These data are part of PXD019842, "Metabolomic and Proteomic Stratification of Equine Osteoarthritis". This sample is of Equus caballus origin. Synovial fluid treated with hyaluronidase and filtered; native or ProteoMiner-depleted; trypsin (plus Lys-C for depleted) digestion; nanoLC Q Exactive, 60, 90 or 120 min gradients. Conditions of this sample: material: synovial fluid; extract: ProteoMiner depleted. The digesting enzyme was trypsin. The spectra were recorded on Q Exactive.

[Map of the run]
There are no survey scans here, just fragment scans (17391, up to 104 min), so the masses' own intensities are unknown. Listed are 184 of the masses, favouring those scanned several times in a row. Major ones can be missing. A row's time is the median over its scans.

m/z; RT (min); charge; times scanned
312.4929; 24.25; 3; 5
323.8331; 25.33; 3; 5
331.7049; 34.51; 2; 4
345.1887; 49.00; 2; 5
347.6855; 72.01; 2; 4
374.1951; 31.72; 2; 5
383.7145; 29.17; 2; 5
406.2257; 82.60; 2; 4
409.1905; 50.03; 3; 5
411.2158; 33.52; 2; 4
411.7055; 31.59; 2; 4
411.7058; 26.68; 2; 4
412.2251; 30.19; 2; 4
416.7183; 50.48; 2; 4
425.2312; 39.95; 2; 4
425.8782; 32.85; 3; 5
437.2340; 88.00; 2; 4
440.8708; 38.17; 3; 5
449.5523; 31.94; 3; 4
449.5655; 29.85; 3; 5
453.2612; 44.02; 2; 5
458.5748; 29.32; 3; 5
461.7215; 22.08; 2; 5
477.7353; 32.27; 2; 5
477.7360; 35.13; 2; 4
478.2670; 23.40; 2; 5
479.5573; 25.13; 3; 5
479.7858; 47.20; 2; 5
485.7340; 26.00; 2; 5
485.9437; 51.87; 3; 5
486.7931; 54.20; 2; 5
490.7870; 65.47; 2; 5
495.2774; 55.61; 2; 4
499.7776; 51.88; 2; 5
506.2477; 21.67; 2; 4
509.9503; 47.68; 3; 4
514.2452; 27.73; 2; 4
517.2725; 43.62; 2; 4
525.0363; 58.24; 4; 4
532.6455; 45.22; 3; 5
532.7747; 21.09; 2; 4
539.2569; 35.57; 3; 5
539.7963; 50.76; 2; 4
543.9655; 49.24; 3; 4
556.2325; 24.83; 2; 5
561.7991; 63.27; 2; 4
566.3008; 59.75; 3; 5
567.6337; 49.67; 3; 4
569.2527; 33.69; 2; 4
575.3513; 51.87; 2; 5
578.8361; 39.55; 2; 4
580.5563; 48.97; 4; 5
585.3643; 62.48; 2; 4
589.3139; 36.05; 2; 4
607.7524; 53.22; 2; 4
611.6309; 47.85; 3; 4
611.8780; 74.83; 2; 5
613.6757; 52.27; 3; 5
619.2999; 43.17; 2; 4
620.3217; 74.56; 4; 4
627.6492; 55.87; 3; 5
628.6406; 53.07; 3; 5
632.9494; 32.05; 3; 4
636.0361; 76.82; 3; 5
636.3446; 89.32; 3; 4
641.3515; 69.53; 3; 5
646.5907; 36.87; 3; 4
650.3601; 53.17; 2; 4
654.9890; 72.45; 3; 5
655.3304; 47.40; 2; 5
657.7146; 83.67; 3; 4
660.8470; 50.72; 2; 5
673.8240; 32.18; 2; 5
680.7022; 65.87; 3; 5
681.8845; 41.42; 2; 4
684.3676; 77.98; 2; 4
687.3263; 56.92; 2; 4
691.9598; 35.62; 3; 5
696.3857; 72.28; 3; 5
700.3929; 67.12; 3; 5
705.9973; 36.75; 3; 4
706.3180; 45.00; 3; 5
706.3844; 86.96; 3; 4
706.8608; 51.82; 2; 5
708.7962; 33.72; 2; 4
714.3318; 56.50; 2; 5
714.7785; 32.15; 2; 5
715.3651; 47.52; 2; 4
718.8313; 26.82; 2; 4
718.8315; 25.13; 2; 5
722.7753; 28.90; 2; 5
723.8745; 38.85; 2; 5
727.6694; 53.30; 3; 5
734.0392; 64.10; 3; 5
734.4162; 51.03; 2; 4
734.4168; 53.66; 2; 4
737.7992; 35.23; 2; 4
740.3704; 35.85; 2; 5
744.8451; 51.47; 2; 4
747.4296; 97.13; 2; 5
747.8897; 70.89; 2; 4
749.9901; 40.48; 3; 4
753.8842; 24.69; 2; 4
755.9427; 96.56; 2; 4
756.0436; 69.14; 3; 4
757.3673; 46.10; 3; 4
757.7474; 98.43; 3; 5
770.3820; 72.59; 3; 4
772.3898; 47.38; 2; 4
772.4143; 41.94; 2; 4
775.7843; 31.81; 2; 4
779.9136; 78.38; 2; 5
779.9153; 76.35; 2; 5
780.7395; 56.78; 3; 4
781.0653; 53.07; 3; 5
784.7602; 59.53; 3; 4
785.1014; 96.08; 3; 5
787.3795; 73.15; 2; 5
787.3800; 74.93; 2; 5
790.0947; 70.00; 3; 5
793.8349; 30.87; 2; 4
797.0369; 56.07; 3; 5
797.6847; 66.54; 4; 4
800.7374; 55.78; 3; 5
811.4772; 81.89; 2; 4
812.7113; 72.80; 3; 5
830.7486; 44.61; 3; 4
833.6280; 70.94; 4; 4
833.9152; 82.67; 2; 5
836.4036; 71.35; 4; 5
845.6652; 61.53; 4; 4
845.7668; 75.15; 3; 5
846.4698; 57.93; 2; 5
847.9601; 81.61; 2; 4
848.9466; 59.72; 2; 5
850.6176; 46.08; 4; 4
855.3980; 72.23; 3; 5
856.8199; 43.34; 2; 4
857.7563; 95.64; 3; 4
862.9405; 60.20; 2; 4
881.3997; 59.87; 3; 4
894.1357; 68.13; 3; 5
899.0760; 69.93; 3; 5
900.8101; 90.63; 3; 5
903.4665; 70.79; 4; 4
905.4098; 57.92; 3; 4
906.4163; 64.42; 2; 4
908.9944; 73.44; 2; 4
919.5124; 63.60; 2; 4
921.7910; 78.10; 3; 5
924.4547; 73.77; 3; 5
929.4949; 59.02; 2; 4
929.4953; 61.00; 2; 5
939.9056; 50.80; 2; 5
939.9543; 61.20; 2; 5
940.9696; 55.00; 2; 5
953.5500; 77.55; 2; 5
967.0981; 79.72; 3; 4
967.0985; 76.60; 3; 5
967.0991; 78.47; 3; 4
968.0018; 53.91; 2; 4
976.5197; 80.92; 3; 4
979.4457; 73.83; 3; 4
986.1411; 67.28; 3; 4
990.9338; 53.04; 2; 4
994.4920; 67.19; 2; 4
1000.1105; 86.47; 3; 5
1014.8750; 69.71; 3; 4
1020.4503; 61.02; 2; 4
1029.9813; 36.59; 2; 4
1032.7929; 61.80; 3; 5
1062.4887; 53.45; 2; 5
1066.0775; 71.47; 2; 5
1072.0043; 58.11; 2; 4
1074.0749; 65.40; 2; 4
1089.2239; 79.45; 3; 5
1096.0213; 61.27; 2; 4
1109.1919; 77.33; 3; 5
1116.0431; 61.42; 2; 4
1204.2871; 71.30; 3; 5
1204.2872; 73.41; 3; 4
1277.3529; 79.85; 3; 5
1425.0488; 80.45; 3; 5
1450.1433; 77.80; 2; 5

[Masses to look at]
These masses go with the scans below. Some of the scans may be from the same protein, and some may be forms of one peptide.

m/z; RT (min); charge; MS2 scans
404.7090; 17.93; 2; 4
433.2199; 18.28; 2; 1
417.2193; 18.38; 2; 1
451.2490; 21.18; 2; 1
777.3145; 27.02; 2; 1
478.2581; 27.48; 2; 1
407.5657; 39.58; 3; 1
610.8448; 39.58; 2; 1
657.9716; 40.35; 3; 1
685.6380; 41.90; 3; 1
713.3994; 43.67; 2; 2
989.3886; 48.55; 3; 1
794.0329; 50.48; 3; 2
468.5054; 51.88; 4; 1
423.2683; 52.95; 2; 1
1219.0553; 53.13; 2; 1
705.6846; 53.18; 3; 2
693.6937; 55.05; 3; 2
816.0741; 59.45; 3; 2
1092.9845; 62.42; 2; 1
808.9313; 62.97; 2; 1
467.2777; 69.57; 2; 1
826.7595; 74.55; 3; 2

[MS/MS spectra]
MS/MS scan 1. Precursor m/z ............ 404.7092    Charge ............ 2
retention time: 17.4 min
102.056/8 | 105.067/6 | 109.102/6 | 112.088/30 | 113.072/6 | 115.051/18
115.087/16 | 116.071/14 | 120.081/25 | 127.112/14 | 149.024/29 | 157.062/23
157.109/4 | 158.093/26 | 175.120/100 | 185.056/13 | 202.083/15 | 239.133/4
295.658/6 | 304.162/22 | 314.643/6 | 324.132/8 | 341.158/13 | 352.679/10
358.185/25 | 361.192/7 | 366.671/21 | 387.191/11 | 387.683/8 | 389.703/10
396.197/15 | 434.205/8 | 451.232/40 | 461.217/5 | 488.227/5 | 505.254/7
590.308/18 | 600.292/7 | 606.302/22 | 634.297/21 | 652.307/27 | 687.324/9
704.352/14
Peak assignments:
y1+ +R	175.120
y2+ +E	304.162
y3+ +F	451.232
b2+ +GG	115.051
b3+ +S	202.083
b4+ +R	358.185
b5+ +F	505.254
b6+ +E	634.297
y1-H2O+	157.109
y1-NH3+	158.093
y3-NH3+	434.205
y4-NH3+	590.308
y4-NH3++	295.658
b4-NH3+	341.158
b5-NH3+	488.227
a6+	606.302
parent-NH3++	396.197
imm(E)	102.056
imm(R-NH3)	112.088
imm(F)	120.081
Likeliest peptide: GGSRFER 98%
Protein: Immunoglobulin like domain containing receptor 2 (ILDR2, A0A9L0RE73)

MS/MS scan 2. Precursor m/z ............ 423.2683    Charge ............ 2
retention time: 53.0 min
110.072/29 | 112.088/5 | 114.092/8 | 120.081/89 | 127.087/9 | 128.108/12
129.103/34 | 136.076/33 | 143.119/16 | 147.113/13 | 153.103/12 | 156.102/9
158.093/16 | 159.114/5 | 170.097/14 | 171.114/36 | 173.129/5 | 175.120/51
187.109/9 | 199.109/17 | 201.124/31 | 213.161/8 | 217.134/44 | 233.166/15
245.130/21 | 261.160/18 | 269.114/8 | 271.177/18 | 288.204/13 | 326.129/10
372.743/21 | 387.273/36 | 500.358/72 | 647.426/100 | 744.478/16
Peak assignments:
y1+ +R	175.120
y2+ +L	288.204
y3+ +V	387.273
y4+ +L	500.358
y5+ +F	647.426
y6+ +P	744.478
y6++	372.743
b2+ +TP	199.109
y1-NH3+	158.093
y2-NH3+	271.177
a2+	171.114
int. LV	213.161
int. PF-CO	217.134
int. FL-CO	233.166
int. PF	245.130
int. FL	261.160
imm(R-NH3)	112.088
imm(F)	120.081
Likeliest peptide: TPFLVLR 99%
Protein: Lysyl oxidase homolog (LOX, A0A3Q2H482)

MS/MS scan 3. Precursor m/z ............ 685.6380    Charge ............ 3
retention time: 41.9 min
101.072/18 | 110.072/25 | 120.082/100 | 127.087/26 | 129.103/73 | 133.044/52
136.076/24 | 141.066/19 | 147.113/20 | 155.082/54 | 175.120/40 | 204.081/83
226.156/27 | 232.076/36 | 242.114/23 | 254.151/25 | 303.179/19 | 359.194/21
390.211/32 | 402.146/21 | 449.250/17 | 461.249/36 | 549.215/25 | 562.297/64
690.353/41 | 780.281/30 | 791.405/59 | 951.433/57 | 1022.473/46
Peak assignments:
y1+ +R	175.120
y3+ +GA	303.179
y4+ +S	390.211
y5+ +A	461.249
y6+ +T	562.297
y7+ +Q	690.353
y8+ +T	791.405
y9+ +C(+57.02)	951.433
y10+ +A	1022.473
b2+ +C(+57.02)A	232.076
b7+	780.281
a1+	133.044
a2+	204.081
int. PG-CO	127.087
int. PG	155.082
int. PGS	242.114
int. PGV	254.151
int. PGSC(+57.02)	402.146
int. PGSC(+57.02)F	549.215
imm(Q)	101.072
imm(F)	120.082
Likeliest peptide: C(+57.02)APGSC(+57.02)FPGVAC(+57.02)TQTASGAR 99%
Protein: Cartilage oligomeric matrix protein (COMP, F6U3D3)

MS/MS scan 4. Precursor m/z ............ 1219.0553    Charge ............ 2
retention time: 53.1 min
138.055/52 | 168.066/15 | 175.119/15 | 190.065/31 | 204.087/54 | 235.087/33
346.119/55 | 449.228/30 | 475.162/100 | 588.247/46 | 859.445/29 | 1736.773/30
Peak assignments:
y1+ +R	175.119
y7+	859.445
y15+	1736.773
b2+ +(+57.02)-C(+57.02)Q	346.119
b3+ +E	475.162
b4+ +I	588.247
a1+	190.065
Likeliest peptide: (+57.02)-C(+57.02)QEILSVDC(+57.02)STNNPSQMQLR 40%
Protein: Clusterin (CLU, Q29482), if the peptide is right

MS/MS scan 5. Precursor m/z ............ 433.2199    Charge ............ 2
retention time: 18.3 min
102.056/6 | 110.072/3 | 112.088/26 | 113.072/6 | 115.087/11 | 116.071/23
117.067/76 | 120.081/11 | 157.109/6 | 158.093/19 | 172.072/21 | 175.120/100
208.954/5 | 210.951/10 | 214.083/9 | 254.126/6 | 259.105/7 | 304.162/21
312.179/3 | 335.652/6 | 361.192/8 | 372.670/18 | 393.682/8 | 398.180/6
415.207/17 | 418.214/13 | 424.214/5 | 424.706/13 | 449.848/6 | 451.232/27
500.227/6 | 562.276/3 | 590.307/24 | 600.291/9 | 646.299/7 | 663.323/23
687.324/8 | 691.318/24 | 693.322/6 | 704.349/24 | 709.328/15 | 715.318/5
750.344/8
Relative to scan 1, the neutral mass is about 57.02 Da heavier. The peaks in common include scan 1's y1+, y2+ and y3+. Shifted by that mass: that scan's b2+ to 172.072, b3+ to 259.105, b4+ to 415.207, b5+ to 562.276, b6+ to 691.318.
Peak assignments:
y1+ +R	175.120
y2+ +E	304.162
y3+ +F	451.232
b2+ +(+57.02)-GG	172.072
b3+ +S	259.105
b4+ +R	415.207
b5+ +F	562.276
b6+ +E	691.318
y1-H2O+	157.109
y1-NH3+	158.093
y4-NH3+	590.307
b4-NH3+	398.180
a6+	663.323
parent-H2O++	424.214
parent-NH3++	424.706
imm(E)	102.056
imm(R-NH3)	112.088
imm(F)	120.081
Likeliest peptide: (+57.02)-GGSRFER 70%
Protein: Immunoglobulin like domain containing receptor 2 (ILDR2, A0A9L0RE73), if the peptide is right

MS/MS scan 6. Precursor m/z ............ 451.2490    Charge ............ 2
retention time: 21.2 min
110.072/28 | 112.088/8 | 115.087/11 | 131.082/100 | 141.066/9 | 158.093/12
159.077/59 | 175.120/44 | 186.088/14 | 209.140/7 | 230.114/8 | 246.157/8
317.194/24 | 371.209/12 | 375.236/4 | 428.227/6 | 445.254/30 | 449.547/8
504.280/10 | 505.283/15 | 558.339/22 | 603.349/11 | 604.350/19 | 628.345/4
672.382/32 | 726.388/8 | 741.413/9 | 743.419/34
Peak assignments:
y1+ +R	175.120
y2+ +A	246.157
y3+ +A	317.194
y4+ +Q	445.254
y5+ +L	558.339
y6+ +N	672.382
y7+ +A	743.419
b2+ +SA	159.077
b3+ +A	230.114
y1-NH3+	158.093
y4-NH3+	428.227
y7-NH3+	726.388
b2-H2O+	141.066
a2+	131.082
int. AN	186.088
imm(R-NH3)	112.088
Likeliest peptide: SAANLQAAR 99%
Protein: Inter-alpha-trypsin inhibitor heavy chain H1 (ITIH1, A0A9L0S1S1)

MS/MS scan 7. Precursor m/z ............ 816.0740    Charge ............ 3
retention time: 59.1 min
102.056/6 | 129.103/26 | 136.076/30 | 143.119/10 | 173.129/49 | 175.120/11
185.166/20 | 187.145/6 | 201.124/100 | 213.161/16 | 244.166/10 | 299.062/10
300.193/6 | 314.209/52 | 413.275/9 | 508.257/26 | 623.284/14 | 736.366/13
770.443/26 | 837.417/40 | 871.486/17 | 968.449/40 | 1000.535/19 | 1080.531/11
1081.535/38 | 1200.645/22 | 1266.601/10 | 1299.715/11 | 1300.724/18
Peak assignments:
y1+ +R	175.120
y4+ +TTM	508.257
y5+ +D	623.284
y6+ +I	736.366
y7+ +T	837.417
y10+ +SGV	1080.531
y12+ +AD	1266.601
b8+	968.449
b9+ +L	1081.535
int. VTI	314.209
imm(E)	102.056
imm(Y)	136.076
Likeliest peptide: VRFYEGSELVADSGVTIDTTMR 90%
Protein: Thrombospondin-4 (THBS4, F7E0P3)

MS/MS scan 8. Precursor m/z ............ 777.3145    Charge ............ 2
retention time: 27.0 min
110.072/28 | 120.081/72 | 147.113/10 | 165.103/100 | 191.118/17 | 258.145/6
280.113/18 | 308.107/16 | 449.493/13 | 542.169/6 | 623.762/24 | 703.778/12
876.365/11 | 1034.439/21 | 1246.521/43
Peak assignments:
y1+ +K	147.113
y7+	876.365
y9+ +GT	1034.439
y11+ +PD	1246.521
y11++	623.762
y12++ +C(+57.02)	703.778
b2+ +FC(+57.02)	308.107
a2+	280.113
imm(H)	110.072
imm(F)	120.081
Likeliest peptide: FC(+57.02)PDGTPSPC(+57.02)HEK and a sodium ion in place of a proton (+21.982 Da), position not fixed by the fragments 40%
Protein: Cartilage oligomeric matrix protein (COMP, F6U3D3), if the peptide is right

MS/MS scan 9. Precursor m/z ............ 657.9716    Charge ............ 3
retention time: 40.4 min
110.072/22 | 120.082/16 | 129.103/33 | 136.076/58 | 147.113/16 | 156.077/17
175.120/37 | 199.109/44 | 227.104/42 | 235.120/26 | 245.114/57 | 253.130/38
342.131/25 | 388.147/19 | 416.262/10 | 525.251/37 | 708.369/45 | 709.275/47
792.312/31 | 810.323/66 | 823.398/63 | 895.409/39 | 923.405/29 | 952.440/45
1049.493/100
Peak assignments:
y1+ +R	175.120
y3+ +IQ	416.262
y5+ +YE	708.369
y6+ +D	823.398
y7+ +E	952.440
y8+ +P	1049.493
y8++	525.251
b5+	709.275
b6+ +T	810.323
b7+ +I	923.405
b6-H2O+	792.312
a7+	895.409
int. PE-CO	199.109
int. PE	227.104
int. PED	342.131
imm(Y)	136.076
Likeliest peptide: YRC(+57.02)NDTIPEDYEIQR 99%
Protein: Cartilage oligomeric matrix protein (COMP, F6U3D3)

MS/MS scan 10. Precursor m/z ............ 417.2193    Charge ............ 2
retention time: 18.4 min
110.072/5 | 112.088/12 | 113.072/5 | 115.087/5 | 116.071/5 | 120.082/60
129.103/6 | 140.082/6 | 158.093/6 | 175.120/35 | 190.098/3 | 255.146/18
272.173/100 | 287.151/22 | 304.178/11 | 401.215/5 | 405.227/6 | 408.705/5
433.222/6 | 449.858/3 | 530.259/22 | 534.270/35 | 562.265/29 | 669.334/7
Peak assignments:
y1+ +R	175.120
y2+ +P	272.173
y4+ +DF	534.270
b5+	562.265
y1-NH3+	158.093
y2-NH3+	255.146
parent-NH3++	408.705
imm(R-NH3)	112.088
imm(F)	120.082
Likeliest peptide: KNGDFPR 45%
Protein: Zinc finger CCHC domain-containing protein 7 (ZCCHC7, F7BVX6), if the peptide is right

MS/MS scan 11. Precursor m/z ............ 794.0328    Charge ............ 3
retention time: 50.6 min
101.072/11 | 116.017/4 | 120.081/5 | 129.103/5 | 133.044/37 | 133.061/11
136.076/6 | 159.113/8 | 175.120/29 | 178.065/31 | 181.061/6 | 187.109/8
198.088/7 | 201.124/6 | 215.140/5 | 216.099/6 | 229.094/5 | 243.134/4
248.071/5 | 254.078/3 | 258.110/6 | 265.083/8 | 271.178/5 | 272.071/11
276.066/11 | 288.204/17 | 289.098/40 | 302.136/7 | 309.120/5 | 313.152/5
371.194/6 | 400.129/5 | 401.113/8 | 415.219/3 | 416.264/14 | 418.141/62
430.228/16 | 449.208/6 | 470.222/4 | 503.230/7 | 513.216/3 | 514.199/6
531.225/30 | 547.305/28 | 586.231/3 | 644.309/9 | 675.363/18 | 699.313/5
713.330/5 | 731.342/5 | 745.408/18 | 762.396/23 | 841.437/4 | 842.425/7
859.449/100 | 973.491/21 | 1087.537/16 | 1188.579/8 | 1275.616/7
Peak assignments:
y1+ +R	175.120
y2+ +L	288.204
y3+ +Q	416.264
y4+ +M	547.305
y5+ +Q	675.363
y6+ +S	762.396
y7+ +P	859.449
y7++	430.228
y8+ +N	973.491
y9+ +N	1087.537
y10+ +T	1188.579
y11+ +S	1275.616
b2+ +C(+57.02)Q	289.098
b3+ +E	418.141
b4+ +I	531.225
b5+ +L	644.309
b6+ +S	731.342
y2-NH3+	271.178
y7-H2O+	841.437
y7-NH3+	842.425
b2-NH3+	272.071
b3-H2O+	400.129
b3-NH3+	401.113
b4-H2O+	513.216
b4-NH3+	514.199
b6-H2O+	713.330
a1+	133.044
a4+	503.230
int. SV-CO	159.113
int. SV	187.109
int. TN-H2O	198.088
int. LS	201.124
int. EI-CO	215.140
int. TN	216.099
int. NN	229.094
int. EI	243.134
int. C(+57.02)S	248.071
int. QE	258.110
int. DC(+57.02)	276.066
int. SVD	302.136
int. PSQ	313.152
int. QEI	371.194
int. LSVD	415.219
imm(Q)	101.072
Likeliest peptide: C(+57.02)QEILSVDC(+57.02)STNNPSQMQLR 99%
Protein: Clusterin (CLU, Q29482)

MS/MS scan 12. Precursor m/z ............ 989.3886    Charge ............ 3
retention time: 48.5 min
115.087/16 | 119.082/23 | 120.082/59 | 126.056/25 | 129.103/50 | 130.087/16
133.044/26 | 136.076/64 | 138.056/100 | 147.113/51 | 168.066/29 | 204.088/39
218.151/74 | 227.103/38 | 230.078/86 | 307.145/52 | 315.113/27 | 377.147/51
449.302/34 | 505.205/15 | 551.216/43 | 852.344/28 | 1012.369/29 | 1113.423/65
Peak assignments:
y1+ +K	147.113
y2+ +C(+57.02)	307.145
y4+ +DE	551.216
y7+ +SDV	852.344
y8+ +C(+57.02)	1012.369
y9+ +T	1113.423
b2+ +(+57.02)-DG	230.078
b3+ +F	377.147
b4+ +Q	505.205
y1-H2O+	129.103
y1-NH3+	130.087
int. PE	227.103
int. C(+57.02)GP	315.113
imm(F)	120.082
imm(C(cam))	133.044
imm(Y)	136.076
Likeliest peptide: (+57.02)-DGFQC(+57.02)GPC(+57.02)PEGYTGNGVTC(+57.02)SDVDEC(+57.02)K 40%
Protein: Thrombospondin-4 (THBS4, F7E0P3), if the peptide is right

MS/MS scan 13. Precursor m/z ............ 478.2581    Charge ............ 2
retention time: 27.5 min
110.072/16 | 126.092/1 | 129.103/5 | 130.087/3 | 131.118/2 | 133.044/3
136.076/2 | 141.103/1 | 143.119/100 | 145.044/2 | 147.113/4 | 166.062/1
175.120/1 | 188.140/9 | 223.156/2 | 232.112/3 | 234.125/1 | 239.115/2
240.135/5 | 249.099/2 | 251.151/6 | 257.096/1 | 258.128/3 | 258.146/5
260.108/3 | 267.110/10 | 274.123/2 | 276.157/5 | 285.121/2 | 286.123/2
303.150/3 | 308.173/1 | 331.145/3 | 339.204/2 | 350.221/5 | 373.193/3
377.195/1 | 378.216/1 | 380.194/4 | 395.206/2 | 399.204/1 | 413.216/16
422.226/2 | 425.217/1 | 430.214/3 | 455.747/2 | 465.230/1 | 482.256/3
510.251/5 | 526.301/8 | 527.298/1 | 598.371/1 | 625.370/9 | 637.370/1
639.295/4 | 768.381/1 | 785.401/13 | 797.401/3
Peak assignments:
y1+ +K	147.113
y2+ +E	276.157
y3+ +H	413.216
y4+ +L	526.301
y5+ +V	625.370
y6+ +C(+57.02)	785.401
b2+ +(+57.02)-LC(+57.02)	331.145
b3+ +V	430.214
y1-H2O+	129.103
y1-NH3+	130.087
y2-H2O+	258.146
y3-H2O+	395.206
y6-NH3+	768.381
a1+	143.119
a2+	303.150
int. LH-CO	223.156
int. C(+57.02)V-CO	232.112
int. HE-CO	239.115
int. HE-H2O	249.099
int. LH	251.151
int. C(+57.02)V	260.108
int. HE	267.110
int. VLH	350.221
int. C(+57.02)VL	373.193
int. LHE	380.194
int. C(+57.02)VLH	510.251
imm(H)	110.072
imm(C(cam))	133.044
Likeliest peptide: (+57.02)-LC(+57.02)VLHEK 90%
Protein: Albumin (ALB, P35747)

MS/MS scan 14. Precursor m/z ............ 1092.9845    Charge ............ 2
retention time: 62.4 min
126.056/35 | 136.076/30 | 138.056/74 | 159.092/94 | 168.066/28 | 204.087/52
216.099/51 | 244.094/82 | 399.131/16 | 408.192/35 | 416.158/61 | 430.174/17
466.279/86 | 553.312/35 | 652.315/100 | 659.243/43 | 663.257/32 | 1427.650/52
Peak assignments:
y3+ +TC(+57.02)K	408.192
y5+ +PF	652.315
y11+	1427.650
b2+ +(+57.02)-GE	244.094
b3+ +W	430.174
b5+ +ND	659.243
a2+	216.099
int. WND	416.158
int. PC(+57.02)NYQ	663.257
imm(Y)	136.076
imm(W)	159.092
Likeliest peptide: (+57.02)-GEWNDVPC(+57.02)NYQLPFTC(+57.02)K 35%
Protein: Aggrecan core protein (ACAN, F7C3C6), if the peptide is right

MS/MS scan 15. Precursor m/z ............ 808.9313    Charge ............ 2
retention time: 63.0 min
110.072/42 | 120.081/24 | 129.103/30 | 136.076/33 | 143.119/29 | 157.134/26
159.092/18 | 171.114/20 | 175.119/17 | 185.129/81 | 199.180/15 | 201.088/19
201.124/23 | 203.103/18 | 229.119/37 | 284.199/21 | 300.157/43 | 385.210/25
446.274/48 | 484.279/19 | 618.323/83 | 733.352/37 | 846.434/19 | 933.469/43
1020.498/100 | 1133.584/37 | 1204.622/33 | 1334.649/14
Peak assignments:
y1+ +R	175.119
y4+ +LTG	446.274
y6+ +GD	618.323
y7+ +D	733.352
y8+ +L	846.434
y9+ +S	933.469
y10+ +S	1020.498
y11+ +L	1133.584
y12+ +A	1204.622
b2+ +LA	185.129
b3+ +V	284.199
b5+ +EA	484.279
a2+	157.134
int. AV-CO	143.119
int. AV	171.114
int. EA	201.088
int. LS	201.124
int. VE	229.119
int. AVE	300.157
Likeliest peptide: LAVEALSSLDGDLTGR 99%
Protein: Creatine kinase B-type (CKB, A0A9L0S9S1)

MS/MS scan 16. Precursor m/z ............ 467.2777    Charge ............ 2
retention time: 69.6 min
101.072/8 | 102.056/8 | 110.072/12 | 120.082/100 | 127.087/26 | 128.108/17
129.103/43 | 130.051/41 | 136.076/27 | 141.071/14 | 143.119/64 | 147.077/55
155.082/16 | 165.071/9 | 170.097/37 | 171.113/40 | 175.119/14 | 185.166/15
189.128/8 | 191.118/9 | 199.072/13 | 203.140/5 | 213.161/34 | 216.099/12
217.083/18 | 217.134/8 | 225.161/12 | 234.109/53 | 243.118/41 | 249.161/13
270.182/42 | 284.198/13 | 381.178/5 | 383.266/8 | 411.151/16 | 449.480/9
Peak assignments:
y1+ +Q	147.077
y2+ +S	234.109
y3+ +F	381.178
b2+ +GL	171.113
b3+ +V	270.182
b4+ +L	383.266
y1-NH3+	130.051
y2-H2O+	216.099
y2-NH3+	217.083
a2+	143.119
int. LV-CO	185.166
int. LV	213.161
int. LVA	284.198
imm(Q)	101.072
imm(F)	120.082
Likeliest peptide: GLVLVAFSQ 99%
Protein: Albumin (ALB, P35747)

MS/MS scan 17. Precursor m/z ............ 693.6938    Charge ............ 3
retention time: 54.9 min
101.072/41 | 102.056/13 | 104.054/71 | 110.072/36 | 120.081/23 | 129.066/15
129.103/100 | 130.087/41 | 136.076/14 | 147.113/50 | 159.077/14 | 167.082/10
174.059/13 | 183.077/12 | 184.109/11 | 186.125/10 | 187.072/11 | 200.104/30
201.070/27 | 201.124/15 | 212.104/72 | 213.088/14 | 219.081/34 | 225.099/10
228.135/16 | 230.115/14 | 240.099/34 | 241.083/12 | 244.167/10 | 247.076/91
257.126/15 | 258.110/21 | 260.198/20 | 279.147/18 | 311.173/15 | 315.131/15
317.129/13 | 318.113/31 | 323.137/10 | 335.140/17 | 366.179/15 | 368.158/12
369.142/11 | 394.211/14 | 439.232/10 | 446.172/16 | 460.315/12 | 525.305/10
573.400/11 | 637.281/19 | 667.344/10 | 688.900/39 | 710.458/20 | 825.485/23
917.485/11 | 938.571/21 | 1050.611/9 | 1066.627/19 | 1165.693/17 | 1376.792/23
Peak assignments:
y1+ +K	147.113
y2+ +L	260.198
y4+ +SL	460.315
y5+ +L	573.400
y6+ +H	710.458
y7+ +D	825.485
y8+ +L	938.571
y9+ +Q	1066.627
y10+ +V	1165.693
y12+ +PN	1376.792
y12++	688.900
b2+ +MD	247.076
b3+ +A	318.113
b4+ +Q	446.172
y1-H2O+	129.103
y1-NH3+	130.087
y9-NH3++	525.305
a2+	219.081
int. DA-CO	159.077
int. PN-CO	184.109
int. DA	187.072
int. AQ	200.104
int. LS	201.124
int. PN	212.104
int. VQ	228.135
int. QE-CO	230.115
int. QE-H2O	240.099
int. QQ	257.126
int. QE	258.110
int. PNV	311.173
int. DAQ	315.131
int. LDH	366.179
int. PNVQ	439.232
int. PNVQLD	667.344
imm(Q)	101.072
imm(E)	102.056
imm(M)	104.054
imm(H)	110.072
Likeliest peptide: MDAQQEPNVQLDHLSLLK 99%
Protein: Nucleobindin-1 (NUCB1, A0A3Q2KN19)

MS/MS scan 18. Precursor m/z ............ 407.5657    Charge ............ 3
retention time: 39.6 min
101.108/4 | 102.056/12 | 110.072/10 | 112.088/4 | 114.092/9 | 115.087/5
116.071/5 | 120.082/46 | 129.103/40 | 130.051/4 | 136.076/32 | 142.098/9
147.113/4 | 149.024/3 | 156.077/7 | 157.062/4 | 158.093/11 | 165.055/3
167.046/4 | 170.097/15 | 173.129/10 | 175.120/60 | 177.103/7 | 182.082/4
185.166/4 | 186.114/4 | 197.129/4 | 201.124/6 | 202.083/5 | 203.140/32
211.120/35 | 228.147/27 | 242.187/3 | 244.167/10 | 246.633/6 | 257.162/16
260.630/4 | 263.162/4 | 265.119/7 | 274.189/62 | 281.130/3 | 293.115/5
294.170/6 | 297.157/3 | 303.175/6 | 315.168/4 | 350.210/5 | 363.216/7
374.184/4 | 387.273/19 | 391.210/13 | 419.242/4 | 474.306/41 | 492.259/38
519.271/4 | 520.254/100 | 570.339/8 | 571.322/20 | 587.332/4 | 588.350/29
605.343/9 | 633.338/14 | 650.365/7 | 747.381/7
Peak assignments:
y1+ +R	175.120
y2+ +V	274.189
y3+ +L	387.273
y4+ +S	474.306
y5+ +N	588.350
b2+ +AR	228.147
b3+ +Y	391.210
b4+ +E	520.254
b4++	260.630
b5+ +I	633.338
b6+ +N	747.381
y1-NH3+	158.093
y2-NH3+	257.162
y5-H2O+	570.339
y5-NH3+	571.322
b2-NH3+	211.120
b3-NH3+	374.184
a3+	363.216
a4+	492.259
a5+	605.343
int. SL-CO	173.129
int. SL	201.124
int. NS	202.083
int. YE-CO	265.119
int. YE	293.115
int. INS-H2O	297.157
int. INS	315.168
imm(E)	102.056
imm(R-NH3)	112.088
imm(Y)	136.076
Likeliest peptide: ARYEINSLVR 99%
Protein: Aggrecan core protein (ACAN, F7C3C6)

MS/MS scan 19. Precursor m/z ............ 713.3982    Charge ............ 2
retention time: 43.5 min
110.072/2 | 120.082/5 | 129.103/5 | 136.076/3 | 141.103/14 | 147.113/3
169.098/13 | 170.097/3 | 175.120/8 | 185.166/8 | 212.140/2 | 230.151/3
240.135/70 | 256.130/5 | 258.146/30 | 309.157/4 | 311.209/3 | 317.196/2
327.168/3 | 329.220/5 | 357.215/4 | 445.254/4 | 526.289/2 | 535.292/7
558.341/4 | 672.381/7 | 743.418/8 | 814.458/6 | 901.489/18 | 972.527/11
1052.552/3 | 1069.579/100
Relative to scan 6, the neutral mass is about 524.30 Da heavier. Shared peaks include that scan's y1+, y3+, y4+, y5+, y6+ and y7+.
Peak assignments:
y1+ +R	175.120
y3+ +AA	317.196
y4+ +Q	445.254
y5+ +L	558.341
y6+ +N	672.381
y7+ +A	743.418
y8+ +A	814.458
y9+ +S	901.489
y10+ +A	972.527
y11+ +P	1069.579
y11++	535.292
b3+ +GSL	258.146
b4+ +V	357.215
y11-NH3+	1052.552
y11-H2O++	526.289
b3-H2O+	240.135
a3+	230.151
a4+	329.220
int. PA-CO	141.103
int. PA	169.098
int. PAS	256.130
int. PASA	327.168
Likeliest peptide: GSLVPASAANLQAAR 99%
Protein: Inter-alpha-trypsin inhibitor heavy chain H1 (ITIH1, A0A9L0S1S1)

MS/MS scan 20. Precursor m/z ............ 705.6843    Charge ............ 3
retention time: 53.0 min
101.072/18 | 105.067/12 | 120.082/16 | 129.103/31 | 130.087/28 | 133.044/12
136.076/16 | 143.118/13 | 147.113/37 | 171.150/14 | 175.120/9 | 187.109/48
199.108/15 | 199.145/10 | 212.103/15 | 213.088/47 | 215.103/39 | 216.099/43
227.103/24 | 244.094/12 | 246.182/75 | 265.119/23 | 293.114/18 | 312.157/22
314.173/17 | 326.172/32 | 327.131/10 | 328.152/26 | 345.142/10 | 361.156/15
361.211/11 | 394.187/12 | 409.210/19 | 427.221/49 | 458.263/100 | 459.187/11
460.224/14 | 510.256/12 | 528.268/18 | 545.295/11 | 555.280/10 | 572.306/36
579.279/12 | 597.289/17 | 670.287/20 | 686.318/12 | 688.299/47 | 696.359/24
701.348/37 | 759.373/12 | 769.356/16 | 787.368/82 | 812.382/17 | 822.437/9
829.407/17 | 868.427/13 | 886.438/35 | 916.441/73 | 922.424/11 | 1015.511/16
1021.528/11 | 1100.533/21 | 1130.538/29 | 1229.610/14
Peak assignments:
y1+ +K	147.113
y2+ +V	246.182
y3+ +D	361.211
y4+ +P	458.263
y5+ +N	572.306
y6+ +E	701.348
y7+ +Q	829.407
y8+ +S	916.441
y9+ +V	1015.511
y10+ +D	1130.538
y11+ +V	1229.610
b2+ +TP	199.108
b3+ +E	328.152
b4+ +V	427.221
b5+ +T	528.268
b6+ +C(+57.02)	688.299
b7+ +V	787.368
b8+ +V	886.438
b10+ +VD	1100.533
y1-H2O+	129.103
y1-NH3+	130.087
y5-NH3+	555.280
y7-NH3+	812.382
b4-H2O+	409.210
b5-H2O+	510.256
b6-H2O+	670.287
b7-H2O+	769.356
b8-H2O+	868.427
a7+	759.373
int. VV-CO	171.150
int. VS	187.109
int. VV	199.145
int. NP	212.103
int. PD	213.088
int. VD	215.103
int. SQ	216.099
int. PE	227.103
int. EN	244.094
int. PDV	312.157
int. VVD	314.173
int. PEV	326.172
int. NPD	327.131
int. SQE	345.142
int. VTC(+57.02)	361.156
int. SQEN	459.187
int. VTC(+57.02)V	460.224
int. PEVTC(+57.02)V	686.318
imm(Q)	101.072
imm(C(cam))	133.044
Likeliest peptide: TPEVTC(+57.02)VVVDVSQENPDVK 99%
Protein: Immunoglobulin heavy constant mu (IGHM, A0A3Q2I9S7)

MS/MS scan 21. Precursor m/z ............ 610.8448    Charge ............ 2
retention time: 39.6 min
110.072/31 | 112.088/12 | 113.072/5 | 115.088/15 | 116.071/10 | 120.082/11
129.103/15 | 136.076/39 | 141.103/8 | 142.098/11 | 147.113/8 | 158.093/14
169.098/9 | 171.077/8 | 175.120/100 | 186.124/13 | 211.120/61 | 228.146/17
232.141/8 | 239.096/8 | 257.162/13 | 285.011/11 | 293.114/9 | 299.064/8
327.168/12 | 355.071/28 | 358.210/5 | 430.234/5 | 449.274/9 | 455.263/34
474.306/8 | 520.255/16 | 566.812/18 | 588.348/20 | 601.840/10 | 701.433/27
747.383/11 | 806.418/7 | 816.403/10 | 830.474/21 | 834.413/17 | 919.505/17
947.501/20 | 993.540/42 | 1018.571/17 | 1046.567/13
The same neutral mass as scan 18, at another charge and at about the same time. The peaks in common include that scan's b2+, b4+, b6+, y1+, y4+ and y5+.
Peak assignments:
y1+ +R	175.120
y4+ +SLV	474.306
y5+ +N	588.348
y6+ +I	701.433
y7+ +E	830.474
y8+ +Y	993.540
b2+ +AR	228.146
b4+ +YE	520.255
b6+ +IN	747.383
b7+ +S	834.413
b8+ +L	947.501
b9+ +V	1046.567
y1-NH3+	158.093
y2-NH3+	257.162
y9-NH3++	566.812
b2-NH3+	211.120
b7-H2O+	816.403
a7+	806.418
a8+	919.505
a9+	1018.571
parent-H2O++	601.840
int. YE	293.114
imm(R-NH3)	112.088
imm(Y)	136.076
Likeliest peptide: ARYEINSLVR 99%
Protein: Aggrecan core protein (ACAN, F7C3C6)

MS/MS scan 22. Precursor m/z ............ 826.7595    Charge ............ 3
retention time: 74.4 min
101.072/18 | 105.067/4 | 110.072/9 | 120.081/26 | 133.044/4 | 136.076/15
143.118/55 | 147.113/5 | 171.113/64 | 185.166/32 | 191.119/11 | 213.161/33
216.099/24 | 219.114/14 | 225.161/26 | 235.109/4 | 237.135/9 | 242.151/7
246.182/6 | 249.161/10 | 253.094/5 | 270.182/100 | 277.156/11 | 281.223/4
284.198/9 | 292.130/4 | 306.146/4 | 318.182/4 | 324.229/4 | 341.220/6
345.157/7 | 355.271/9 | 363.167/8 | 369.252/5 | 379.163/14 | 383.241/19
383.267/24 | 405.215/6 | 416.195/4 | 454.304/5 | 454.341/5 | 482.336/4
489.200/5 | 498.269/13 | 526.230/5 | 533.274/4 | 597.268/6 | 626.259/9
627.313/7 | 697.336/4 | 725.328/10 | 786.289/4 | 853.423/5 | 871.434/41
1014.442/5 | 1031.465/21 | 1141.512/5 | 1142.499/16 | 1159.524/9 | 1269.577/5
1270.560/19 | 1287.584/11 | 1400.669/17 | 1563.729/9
Relative to scan 16, this peptide measures about 1544.72 Da heavier. The peaks in common include scan 16's b2+, b3+ and b4+.
Peak assignments:
y1+ +K	147.113
y2+ +V	246.182
y3+ +H	383.241
y4+ +D	498.269
y5+ +E	627.313
y7+ +PF	871.434
y8+ +C(+57.02)	1031.465
y9+ +Q	1159.524
y10+ +Q	1287.584
y11+ +L	1400.669
y12+ +Y	1563.729
b2+ +GL	171.113
b3+ +V	270.182
b4+ +L	383.267
b5+ +V	482.336
y7-H2O+	853.423
y8-NH3+	1014.442
y9-H2O+	1141.512
y9-NH3+	1142.499
y10-H2O+	1269.577
y10-NH3+	1270.560
a2+	143.118
a4+	355.271
a5+	454.341
int. LV-CO	185.166
int. AF-CO	191.119
int. LV	213.161
int. SQ	216.099
int. AF	219.114
int. FS	235.109
int. HV	237.135
int. LQ	242.151
int. YL-CO	249.161
int. DH	253.094
int. YL	277.156
int. LVA	284.198
int. QY	292.130
int. AFS	306.146
int. VAF	318.182
int. FSQ-H2O	345.157
int. FSQ	363.167
int. SQY	379.163
int. QYL	405.215
int. PFED	489.200
int. FSQY	526.230
int. QYLQ	533.274
int. PFEDH	626.259
int. PFEDHV	725.328
imm(Q)	101.072
imm(H)	110.072
imm(F)	120.081
imm(C(cam))	133.044
imm(Y)	136.076
Likeliest peptide: GLVLVAFSQYLQQC(+57.02)PFEDHVK 99%
Protein: Albumin (ALB, P35747)

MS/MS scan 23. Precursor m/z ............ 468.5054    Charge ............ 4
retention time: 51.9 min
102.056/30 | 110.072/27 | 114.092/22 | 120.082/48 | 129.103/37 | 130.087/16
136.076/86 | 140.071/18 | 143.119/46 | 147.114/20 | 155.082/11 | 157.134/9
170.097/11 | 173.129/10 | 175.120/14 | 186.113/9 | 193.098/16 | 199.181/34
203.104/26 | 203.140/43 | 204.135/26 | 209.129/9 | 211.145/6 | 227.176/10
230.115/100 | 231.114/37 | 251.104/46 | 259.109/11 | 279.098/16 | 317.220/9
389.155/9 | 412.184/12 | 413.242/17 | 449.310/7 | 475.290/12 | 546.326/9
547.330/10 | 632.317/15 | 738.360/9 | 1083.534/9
Peak assignments: nothing assigned
Likeliest peptide: unknown

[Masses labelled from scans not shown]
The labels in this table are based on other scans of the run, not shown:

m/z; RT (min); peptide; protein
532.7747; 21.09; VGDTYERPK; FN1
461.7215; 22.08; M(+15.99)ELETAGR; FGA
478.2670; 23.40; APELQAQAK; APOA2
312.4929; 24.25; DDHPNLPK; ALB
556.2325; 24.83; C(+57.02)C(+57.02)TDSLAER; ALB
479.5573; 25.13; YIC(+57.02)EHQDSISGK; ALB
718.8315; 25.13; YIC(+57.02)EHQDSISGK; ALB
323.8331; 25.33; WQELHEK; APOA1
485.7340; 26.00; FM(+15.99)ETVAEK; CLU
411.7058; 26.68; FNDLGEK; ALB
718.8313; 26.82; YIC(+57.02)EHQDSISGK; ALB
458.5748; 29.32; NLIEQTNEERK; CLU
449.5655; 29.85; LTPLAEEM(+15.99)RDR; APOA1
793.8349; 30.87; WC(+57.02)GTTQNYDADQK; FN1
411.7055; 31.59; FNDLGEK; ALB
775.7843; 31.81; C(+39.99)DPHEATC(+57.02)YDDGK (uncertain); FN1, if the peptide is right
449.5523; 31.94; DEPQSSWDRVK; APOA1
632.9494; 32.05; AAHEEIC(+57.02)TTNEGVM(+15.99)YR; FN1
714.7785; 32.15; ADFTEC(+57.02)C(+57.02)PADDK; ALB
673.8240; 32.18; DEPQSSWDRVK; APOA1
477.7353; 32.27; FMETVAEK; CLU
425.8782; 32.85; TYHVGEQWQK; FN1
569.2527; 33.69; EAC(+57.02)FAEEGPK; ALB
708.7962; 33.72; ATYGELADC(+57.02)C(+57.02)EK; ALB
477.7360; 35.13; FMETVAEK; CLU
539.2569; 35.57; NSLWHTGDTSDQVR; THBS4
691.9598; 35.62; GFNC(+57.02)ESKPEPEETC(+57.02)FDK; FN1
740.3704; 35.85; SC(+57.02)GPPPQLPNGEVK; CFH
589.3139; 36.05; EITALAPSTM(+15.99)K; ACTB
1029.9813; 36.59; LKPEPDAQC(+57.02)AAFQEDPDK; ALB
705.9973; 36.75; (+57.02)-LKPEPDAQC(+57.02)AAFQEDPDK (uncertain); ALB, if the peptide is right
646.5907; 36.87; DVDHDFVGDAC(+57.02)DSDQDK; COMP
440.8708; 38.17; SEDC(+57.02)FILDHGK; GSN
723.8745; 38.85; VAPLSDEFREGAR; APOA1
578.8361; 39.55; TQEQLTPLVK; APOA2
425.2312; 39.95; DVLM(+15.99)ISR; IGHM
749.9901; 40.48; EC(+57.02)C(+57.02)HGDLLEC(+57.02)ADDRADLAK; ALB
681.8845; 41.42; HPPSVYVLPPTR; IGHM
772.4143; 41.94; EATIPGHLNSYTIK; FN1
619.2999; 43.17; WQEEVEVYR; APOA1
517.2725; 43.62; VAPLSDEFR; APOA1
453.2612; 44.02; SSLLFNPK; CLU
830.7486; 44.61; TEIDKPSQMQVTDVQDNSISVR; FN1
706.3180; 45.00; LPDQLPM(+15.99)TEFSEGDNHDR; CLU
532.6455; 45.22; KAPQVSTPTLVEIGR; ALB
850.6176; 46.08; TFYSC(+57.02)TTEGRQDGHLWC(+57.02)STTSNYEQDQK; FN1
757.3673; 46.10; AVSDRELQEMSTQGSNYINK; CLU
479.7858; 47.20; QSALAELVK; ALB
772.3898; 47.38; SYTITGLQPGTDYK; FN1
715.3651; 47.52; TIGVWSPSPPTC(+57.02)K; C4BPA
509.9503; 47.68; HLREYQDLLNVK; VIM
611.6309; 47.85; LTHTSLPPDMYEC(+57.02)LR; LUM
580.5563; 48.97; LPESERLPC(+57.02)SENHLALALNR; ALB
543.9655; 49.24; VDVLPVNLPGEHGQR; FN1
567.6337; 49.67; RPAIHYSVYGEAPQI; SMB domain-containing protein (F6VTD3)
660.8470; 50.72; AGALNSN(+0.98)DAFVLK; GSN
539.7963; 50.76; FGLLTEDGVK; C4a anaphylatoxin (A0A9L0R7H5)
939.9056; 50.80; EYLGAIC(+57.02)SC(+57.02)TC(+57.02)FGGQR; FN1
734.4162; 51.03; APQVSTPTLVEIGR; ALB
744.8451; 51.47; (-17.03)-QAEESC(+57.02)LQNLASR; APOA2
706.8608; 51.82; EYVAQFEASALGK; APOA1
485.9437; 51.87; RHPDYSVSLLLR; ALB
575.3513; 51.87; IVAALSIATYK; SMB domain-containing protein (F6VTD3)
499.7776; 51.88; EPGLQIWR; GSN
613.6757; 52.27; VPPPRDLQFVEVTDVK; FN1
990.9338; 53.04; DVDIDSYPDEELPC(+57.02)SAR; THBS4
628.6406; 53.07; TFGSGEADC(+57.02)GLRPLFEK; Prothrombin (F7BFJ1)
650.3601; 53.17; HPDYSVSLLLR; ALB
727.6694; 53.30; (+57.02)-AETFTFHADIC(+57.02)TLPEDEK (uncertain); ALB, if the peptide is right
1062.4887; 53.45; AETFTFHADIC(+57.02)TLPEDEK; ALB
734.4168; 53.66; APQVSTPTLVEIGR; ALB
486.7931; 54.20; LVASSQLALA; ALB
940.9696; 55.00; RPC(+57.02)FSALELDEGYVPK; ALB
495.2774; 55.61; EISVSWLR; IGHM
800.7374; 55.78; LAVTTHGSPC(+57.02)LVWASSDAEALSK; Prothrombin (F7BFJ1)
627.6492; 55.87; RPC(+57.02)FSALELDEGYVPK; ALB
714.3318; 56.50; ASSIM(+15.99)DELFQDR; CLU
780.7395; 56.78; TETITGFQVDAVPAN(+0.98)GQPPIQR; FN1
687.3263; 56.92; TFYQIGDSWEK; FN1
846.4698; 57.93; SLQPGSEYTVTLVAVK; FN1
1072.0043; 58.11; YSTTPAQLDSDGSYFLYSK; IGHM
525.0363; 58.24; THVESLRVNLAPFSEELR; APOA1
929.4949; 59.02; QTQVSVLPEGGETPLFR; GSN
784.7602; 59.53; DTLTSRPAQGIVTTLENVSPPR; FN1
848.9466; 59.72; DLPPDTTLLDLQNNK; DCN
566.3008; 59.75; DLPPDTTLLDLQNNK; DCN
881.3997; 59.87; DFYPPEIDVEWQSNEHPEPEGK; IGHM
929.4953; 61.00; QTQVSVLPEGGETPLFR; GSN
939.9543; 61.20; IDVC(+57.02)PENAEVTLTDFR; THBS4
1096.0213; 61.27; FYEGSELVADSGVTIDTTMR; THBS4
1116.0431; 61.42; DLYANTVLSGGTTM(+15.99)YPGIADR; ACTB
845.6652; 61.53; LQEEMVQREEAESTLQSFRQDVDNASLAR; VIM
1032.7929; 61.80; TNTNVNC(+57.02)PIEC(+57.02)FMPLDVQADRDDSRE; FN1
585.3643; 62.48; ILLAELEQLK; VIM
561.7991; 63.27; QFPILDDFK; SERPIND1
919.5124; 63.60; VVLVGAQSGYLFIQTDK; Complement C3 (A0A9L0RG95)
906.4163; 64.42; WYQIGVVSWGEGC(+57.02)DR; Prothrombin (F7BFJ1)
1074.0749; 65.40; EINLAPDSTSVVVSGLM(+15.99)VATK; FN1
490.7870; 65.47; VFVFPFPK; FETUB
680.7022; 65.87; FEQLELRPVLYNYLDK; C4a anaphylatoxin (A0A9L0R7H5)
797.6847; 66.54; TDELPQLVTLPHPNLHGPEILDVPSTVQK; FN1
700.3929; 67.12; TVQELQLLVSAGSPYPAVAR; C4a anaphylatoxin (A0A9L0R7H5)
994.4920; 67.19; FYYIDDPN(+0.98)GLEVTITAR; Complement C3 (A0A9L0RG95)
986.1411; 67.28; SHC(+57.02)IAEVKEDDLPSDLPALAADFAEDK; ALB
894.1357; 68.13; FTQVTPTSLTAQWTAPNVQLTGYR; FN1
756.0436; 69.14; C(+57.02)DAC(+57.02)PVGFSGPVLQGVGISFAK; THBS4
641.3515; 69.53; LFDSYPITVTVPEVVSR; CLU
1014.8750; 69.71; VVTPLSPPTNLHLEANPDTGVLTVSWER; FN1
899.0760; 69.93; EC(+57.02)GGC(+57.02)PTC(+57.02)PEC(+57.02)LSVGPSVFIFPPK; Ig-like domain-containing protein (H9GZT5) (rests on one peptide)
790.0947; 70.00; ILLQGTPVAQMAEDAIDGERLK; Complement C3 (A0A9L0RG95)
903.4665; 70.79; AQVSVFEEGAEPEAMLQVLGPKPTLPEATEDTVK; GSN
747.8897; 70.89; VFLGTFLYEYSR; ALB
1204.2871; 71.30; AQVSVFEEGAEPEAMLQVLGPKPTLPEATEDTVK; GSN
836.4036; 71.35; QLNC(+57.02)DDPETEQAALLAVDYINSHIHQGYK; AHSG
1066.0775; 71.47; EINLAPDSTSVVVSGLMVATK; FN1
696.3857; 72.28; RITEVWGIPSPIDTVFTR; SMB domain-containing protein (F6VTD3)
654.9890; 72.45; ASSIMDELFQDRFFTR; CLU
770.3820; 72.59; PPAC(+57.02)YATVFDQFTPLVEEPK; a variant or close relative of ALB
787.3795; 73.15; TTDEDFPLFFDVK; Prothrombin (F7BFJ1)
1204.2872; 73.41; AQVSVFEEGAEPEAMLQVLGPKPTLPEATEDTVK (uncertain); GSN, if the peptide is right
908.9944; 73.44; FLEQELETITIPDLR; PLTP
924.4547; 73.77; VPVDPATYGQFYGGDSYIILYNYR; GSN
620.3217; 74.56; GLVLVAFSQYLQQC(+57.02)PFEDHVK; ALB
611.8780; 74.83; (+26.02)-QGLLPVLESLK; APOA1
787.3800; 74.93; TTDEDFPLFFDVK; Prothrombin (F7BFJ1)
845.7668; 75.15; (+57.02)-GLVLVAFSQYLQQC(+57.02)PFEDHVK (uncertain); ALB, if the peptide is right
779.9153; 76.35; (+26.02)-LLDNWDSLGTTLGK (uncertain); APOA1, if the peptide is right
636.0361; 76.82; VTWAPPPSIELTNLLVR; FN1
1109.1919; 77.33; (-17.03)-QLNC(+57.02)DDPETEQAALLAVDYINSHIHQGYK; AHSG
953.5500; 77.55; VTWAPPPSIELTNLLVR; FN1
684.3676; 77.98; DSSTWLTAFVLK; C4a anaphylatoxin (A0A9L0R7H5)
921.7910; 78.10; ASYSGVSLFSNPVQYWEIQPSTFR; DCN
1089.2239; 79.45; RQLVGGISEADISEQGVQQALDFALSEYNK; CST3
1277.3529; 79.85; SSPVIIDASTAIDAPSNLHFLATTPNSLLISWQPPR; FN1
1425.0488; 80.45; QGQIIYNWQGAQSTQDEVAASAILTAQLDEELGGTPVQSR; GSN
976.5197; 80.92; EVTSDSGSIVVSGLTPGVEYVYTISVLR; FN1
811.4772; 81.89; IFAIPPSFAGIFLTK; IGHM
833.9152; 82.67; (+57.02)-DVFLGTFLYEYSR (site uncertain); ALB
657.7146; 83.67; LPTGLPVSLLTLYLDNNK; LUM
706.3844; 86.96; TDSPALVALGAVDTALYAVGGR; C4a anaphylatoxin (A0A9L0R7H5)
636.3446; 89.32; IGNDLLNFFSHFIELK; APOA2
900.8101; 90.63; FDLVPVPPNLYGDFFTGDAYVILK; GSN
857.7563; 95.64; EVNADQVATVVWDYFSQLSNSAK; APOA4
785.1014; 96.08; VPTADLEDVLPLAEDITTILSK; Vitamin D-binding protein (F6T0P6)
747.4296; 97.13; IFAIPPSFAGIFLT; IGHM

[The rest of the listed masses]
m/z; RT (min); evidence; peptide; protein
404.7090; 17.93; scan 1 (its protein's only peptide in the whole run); GGSRFER; ILDR2 (rests on one peptide)
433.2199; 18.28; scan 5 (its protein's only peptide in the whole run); (+57.02)-GGSRFER (uncertain); ILDR2, if the peptide is right (rests on one peptide)
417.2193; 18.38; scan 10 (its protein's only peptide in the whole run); KNGDFPR (only a guess); ZCCHC7, if the peptide is right (rests on one peptide)
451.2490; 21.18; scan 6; SAANLQAAR; ITIH1
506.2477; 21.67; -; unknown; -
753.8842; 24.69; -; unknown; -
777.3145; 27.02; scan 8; FC(+57.02)PDGTPSPC(+57.02)HEK with a sodium ion in place of a proton (+21.982 Da) (unlocalised) (only a guess); COMP, if the peptide is right
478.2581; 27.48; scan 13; (+57.02)-LC(+57.02)VLHEK; ALB
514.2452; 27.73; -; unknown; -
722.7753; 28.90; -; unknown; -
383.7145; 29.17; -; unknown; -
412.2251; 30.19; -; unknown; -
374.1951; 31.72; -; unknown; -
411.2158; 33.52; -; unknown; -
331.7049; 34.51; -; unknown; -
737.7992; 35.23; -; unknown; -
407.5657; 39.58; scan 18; ARYEINSLVR; ACAN
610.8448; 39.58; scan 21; ARYEINSLVR; ACAN
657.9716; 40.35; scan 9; YRC(+57.02)NDTIPEDYEIQR; COMP
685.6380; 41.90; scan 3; C(+57.02)APGSC(+57.02)FPGVAC(+57.02)TQTASGAR; COMP
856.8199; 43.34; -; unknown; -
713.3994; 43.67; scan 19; GSLVPASAANLQAAR; ITIH1
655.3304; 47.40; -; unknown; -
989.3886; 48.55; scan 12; (+57.02)-DGFQC(+57.02)GPC(+57.02)PEGYTGNGVTC(+57.02)SDVDEC(+57.02)K (only a guess); THBS4, if the peptide is right
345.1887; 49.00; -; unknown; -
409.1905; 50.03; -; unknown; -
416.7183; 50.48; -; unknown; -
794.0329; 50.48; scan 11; C(+57.02)QEILSVDC(+57.02)STNNPSQMQLR; CLU
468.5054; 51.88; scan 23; unknown; -
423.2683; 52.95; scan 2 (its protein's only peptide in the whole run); TPFLVLR; LOX (rests on one peptide)
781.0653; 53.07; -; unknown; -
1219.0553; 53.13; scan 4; (+57.02)-C(+57.02)QEILSVDC(+57.02)STNNPSQMQLR (only a guess); CLU, if the peptide is right
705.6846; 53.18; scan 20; TPEVTC(+57.02)VVVDVSQENPDVK; IGHM
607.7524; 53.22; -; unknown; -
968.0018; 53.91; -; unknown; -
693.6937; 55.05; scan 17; MDAQQEPNVQLDHLSLLK; NUCB1
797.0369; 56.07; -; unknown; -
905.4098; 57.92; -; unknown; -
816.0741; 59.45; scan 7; VRFYEGSELVADSGVTIDTTMR; THBS4
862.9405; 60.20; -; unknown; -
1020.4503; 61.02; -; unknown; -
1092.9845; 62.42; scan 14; (+57.02)-GEWNDVPC(+57.02)NYQLPFTC(+57.02)K (only a guess); ACAN, if the peptide is right
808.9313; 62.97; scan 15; LAVEALSSLDGDLTGR; CKB
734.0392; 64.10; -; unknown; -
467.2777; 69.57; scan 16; GLVLVAFSQ; ALB
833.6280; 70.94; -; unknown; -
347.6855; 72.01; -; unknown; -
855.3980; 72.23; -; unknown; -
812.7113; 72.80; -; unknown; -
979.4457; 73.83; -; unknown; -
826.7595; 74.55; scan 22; GLVLVAFSQYLQQC(+57.02)PFEDHVK; ALB
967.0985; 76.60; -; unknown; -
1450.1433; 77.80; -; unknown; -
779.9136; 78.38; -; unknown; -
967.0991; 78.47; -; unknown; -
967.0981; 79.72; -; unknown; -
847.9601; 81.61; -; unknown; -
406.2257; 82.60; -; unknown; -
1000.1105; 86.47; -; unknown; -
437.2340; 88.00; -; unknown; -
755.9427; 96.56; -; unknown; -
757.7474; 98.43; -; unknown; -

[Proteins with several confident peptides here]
- Scans 3 and 9: 2 peptides of Cartilage oligomeric matrix protein (COMP, F6U3D3). These scans cover residues 95-114 and 743-757 of its 761 residues. Scan 8 may belong here too.
- Scans 6 and 19: 2 peptides of Inter-alpha-trypsin inhibitor heavy chain H1 (ITIH1, A0A9L0S1S1). These scans cover residues 341-355 of its 908 residues.
- Scans 13, 16 and 22: 3 peptides of Albumin (ALB, P35747). These scans cover residues 45-65 and 483-489 of its 607 residues.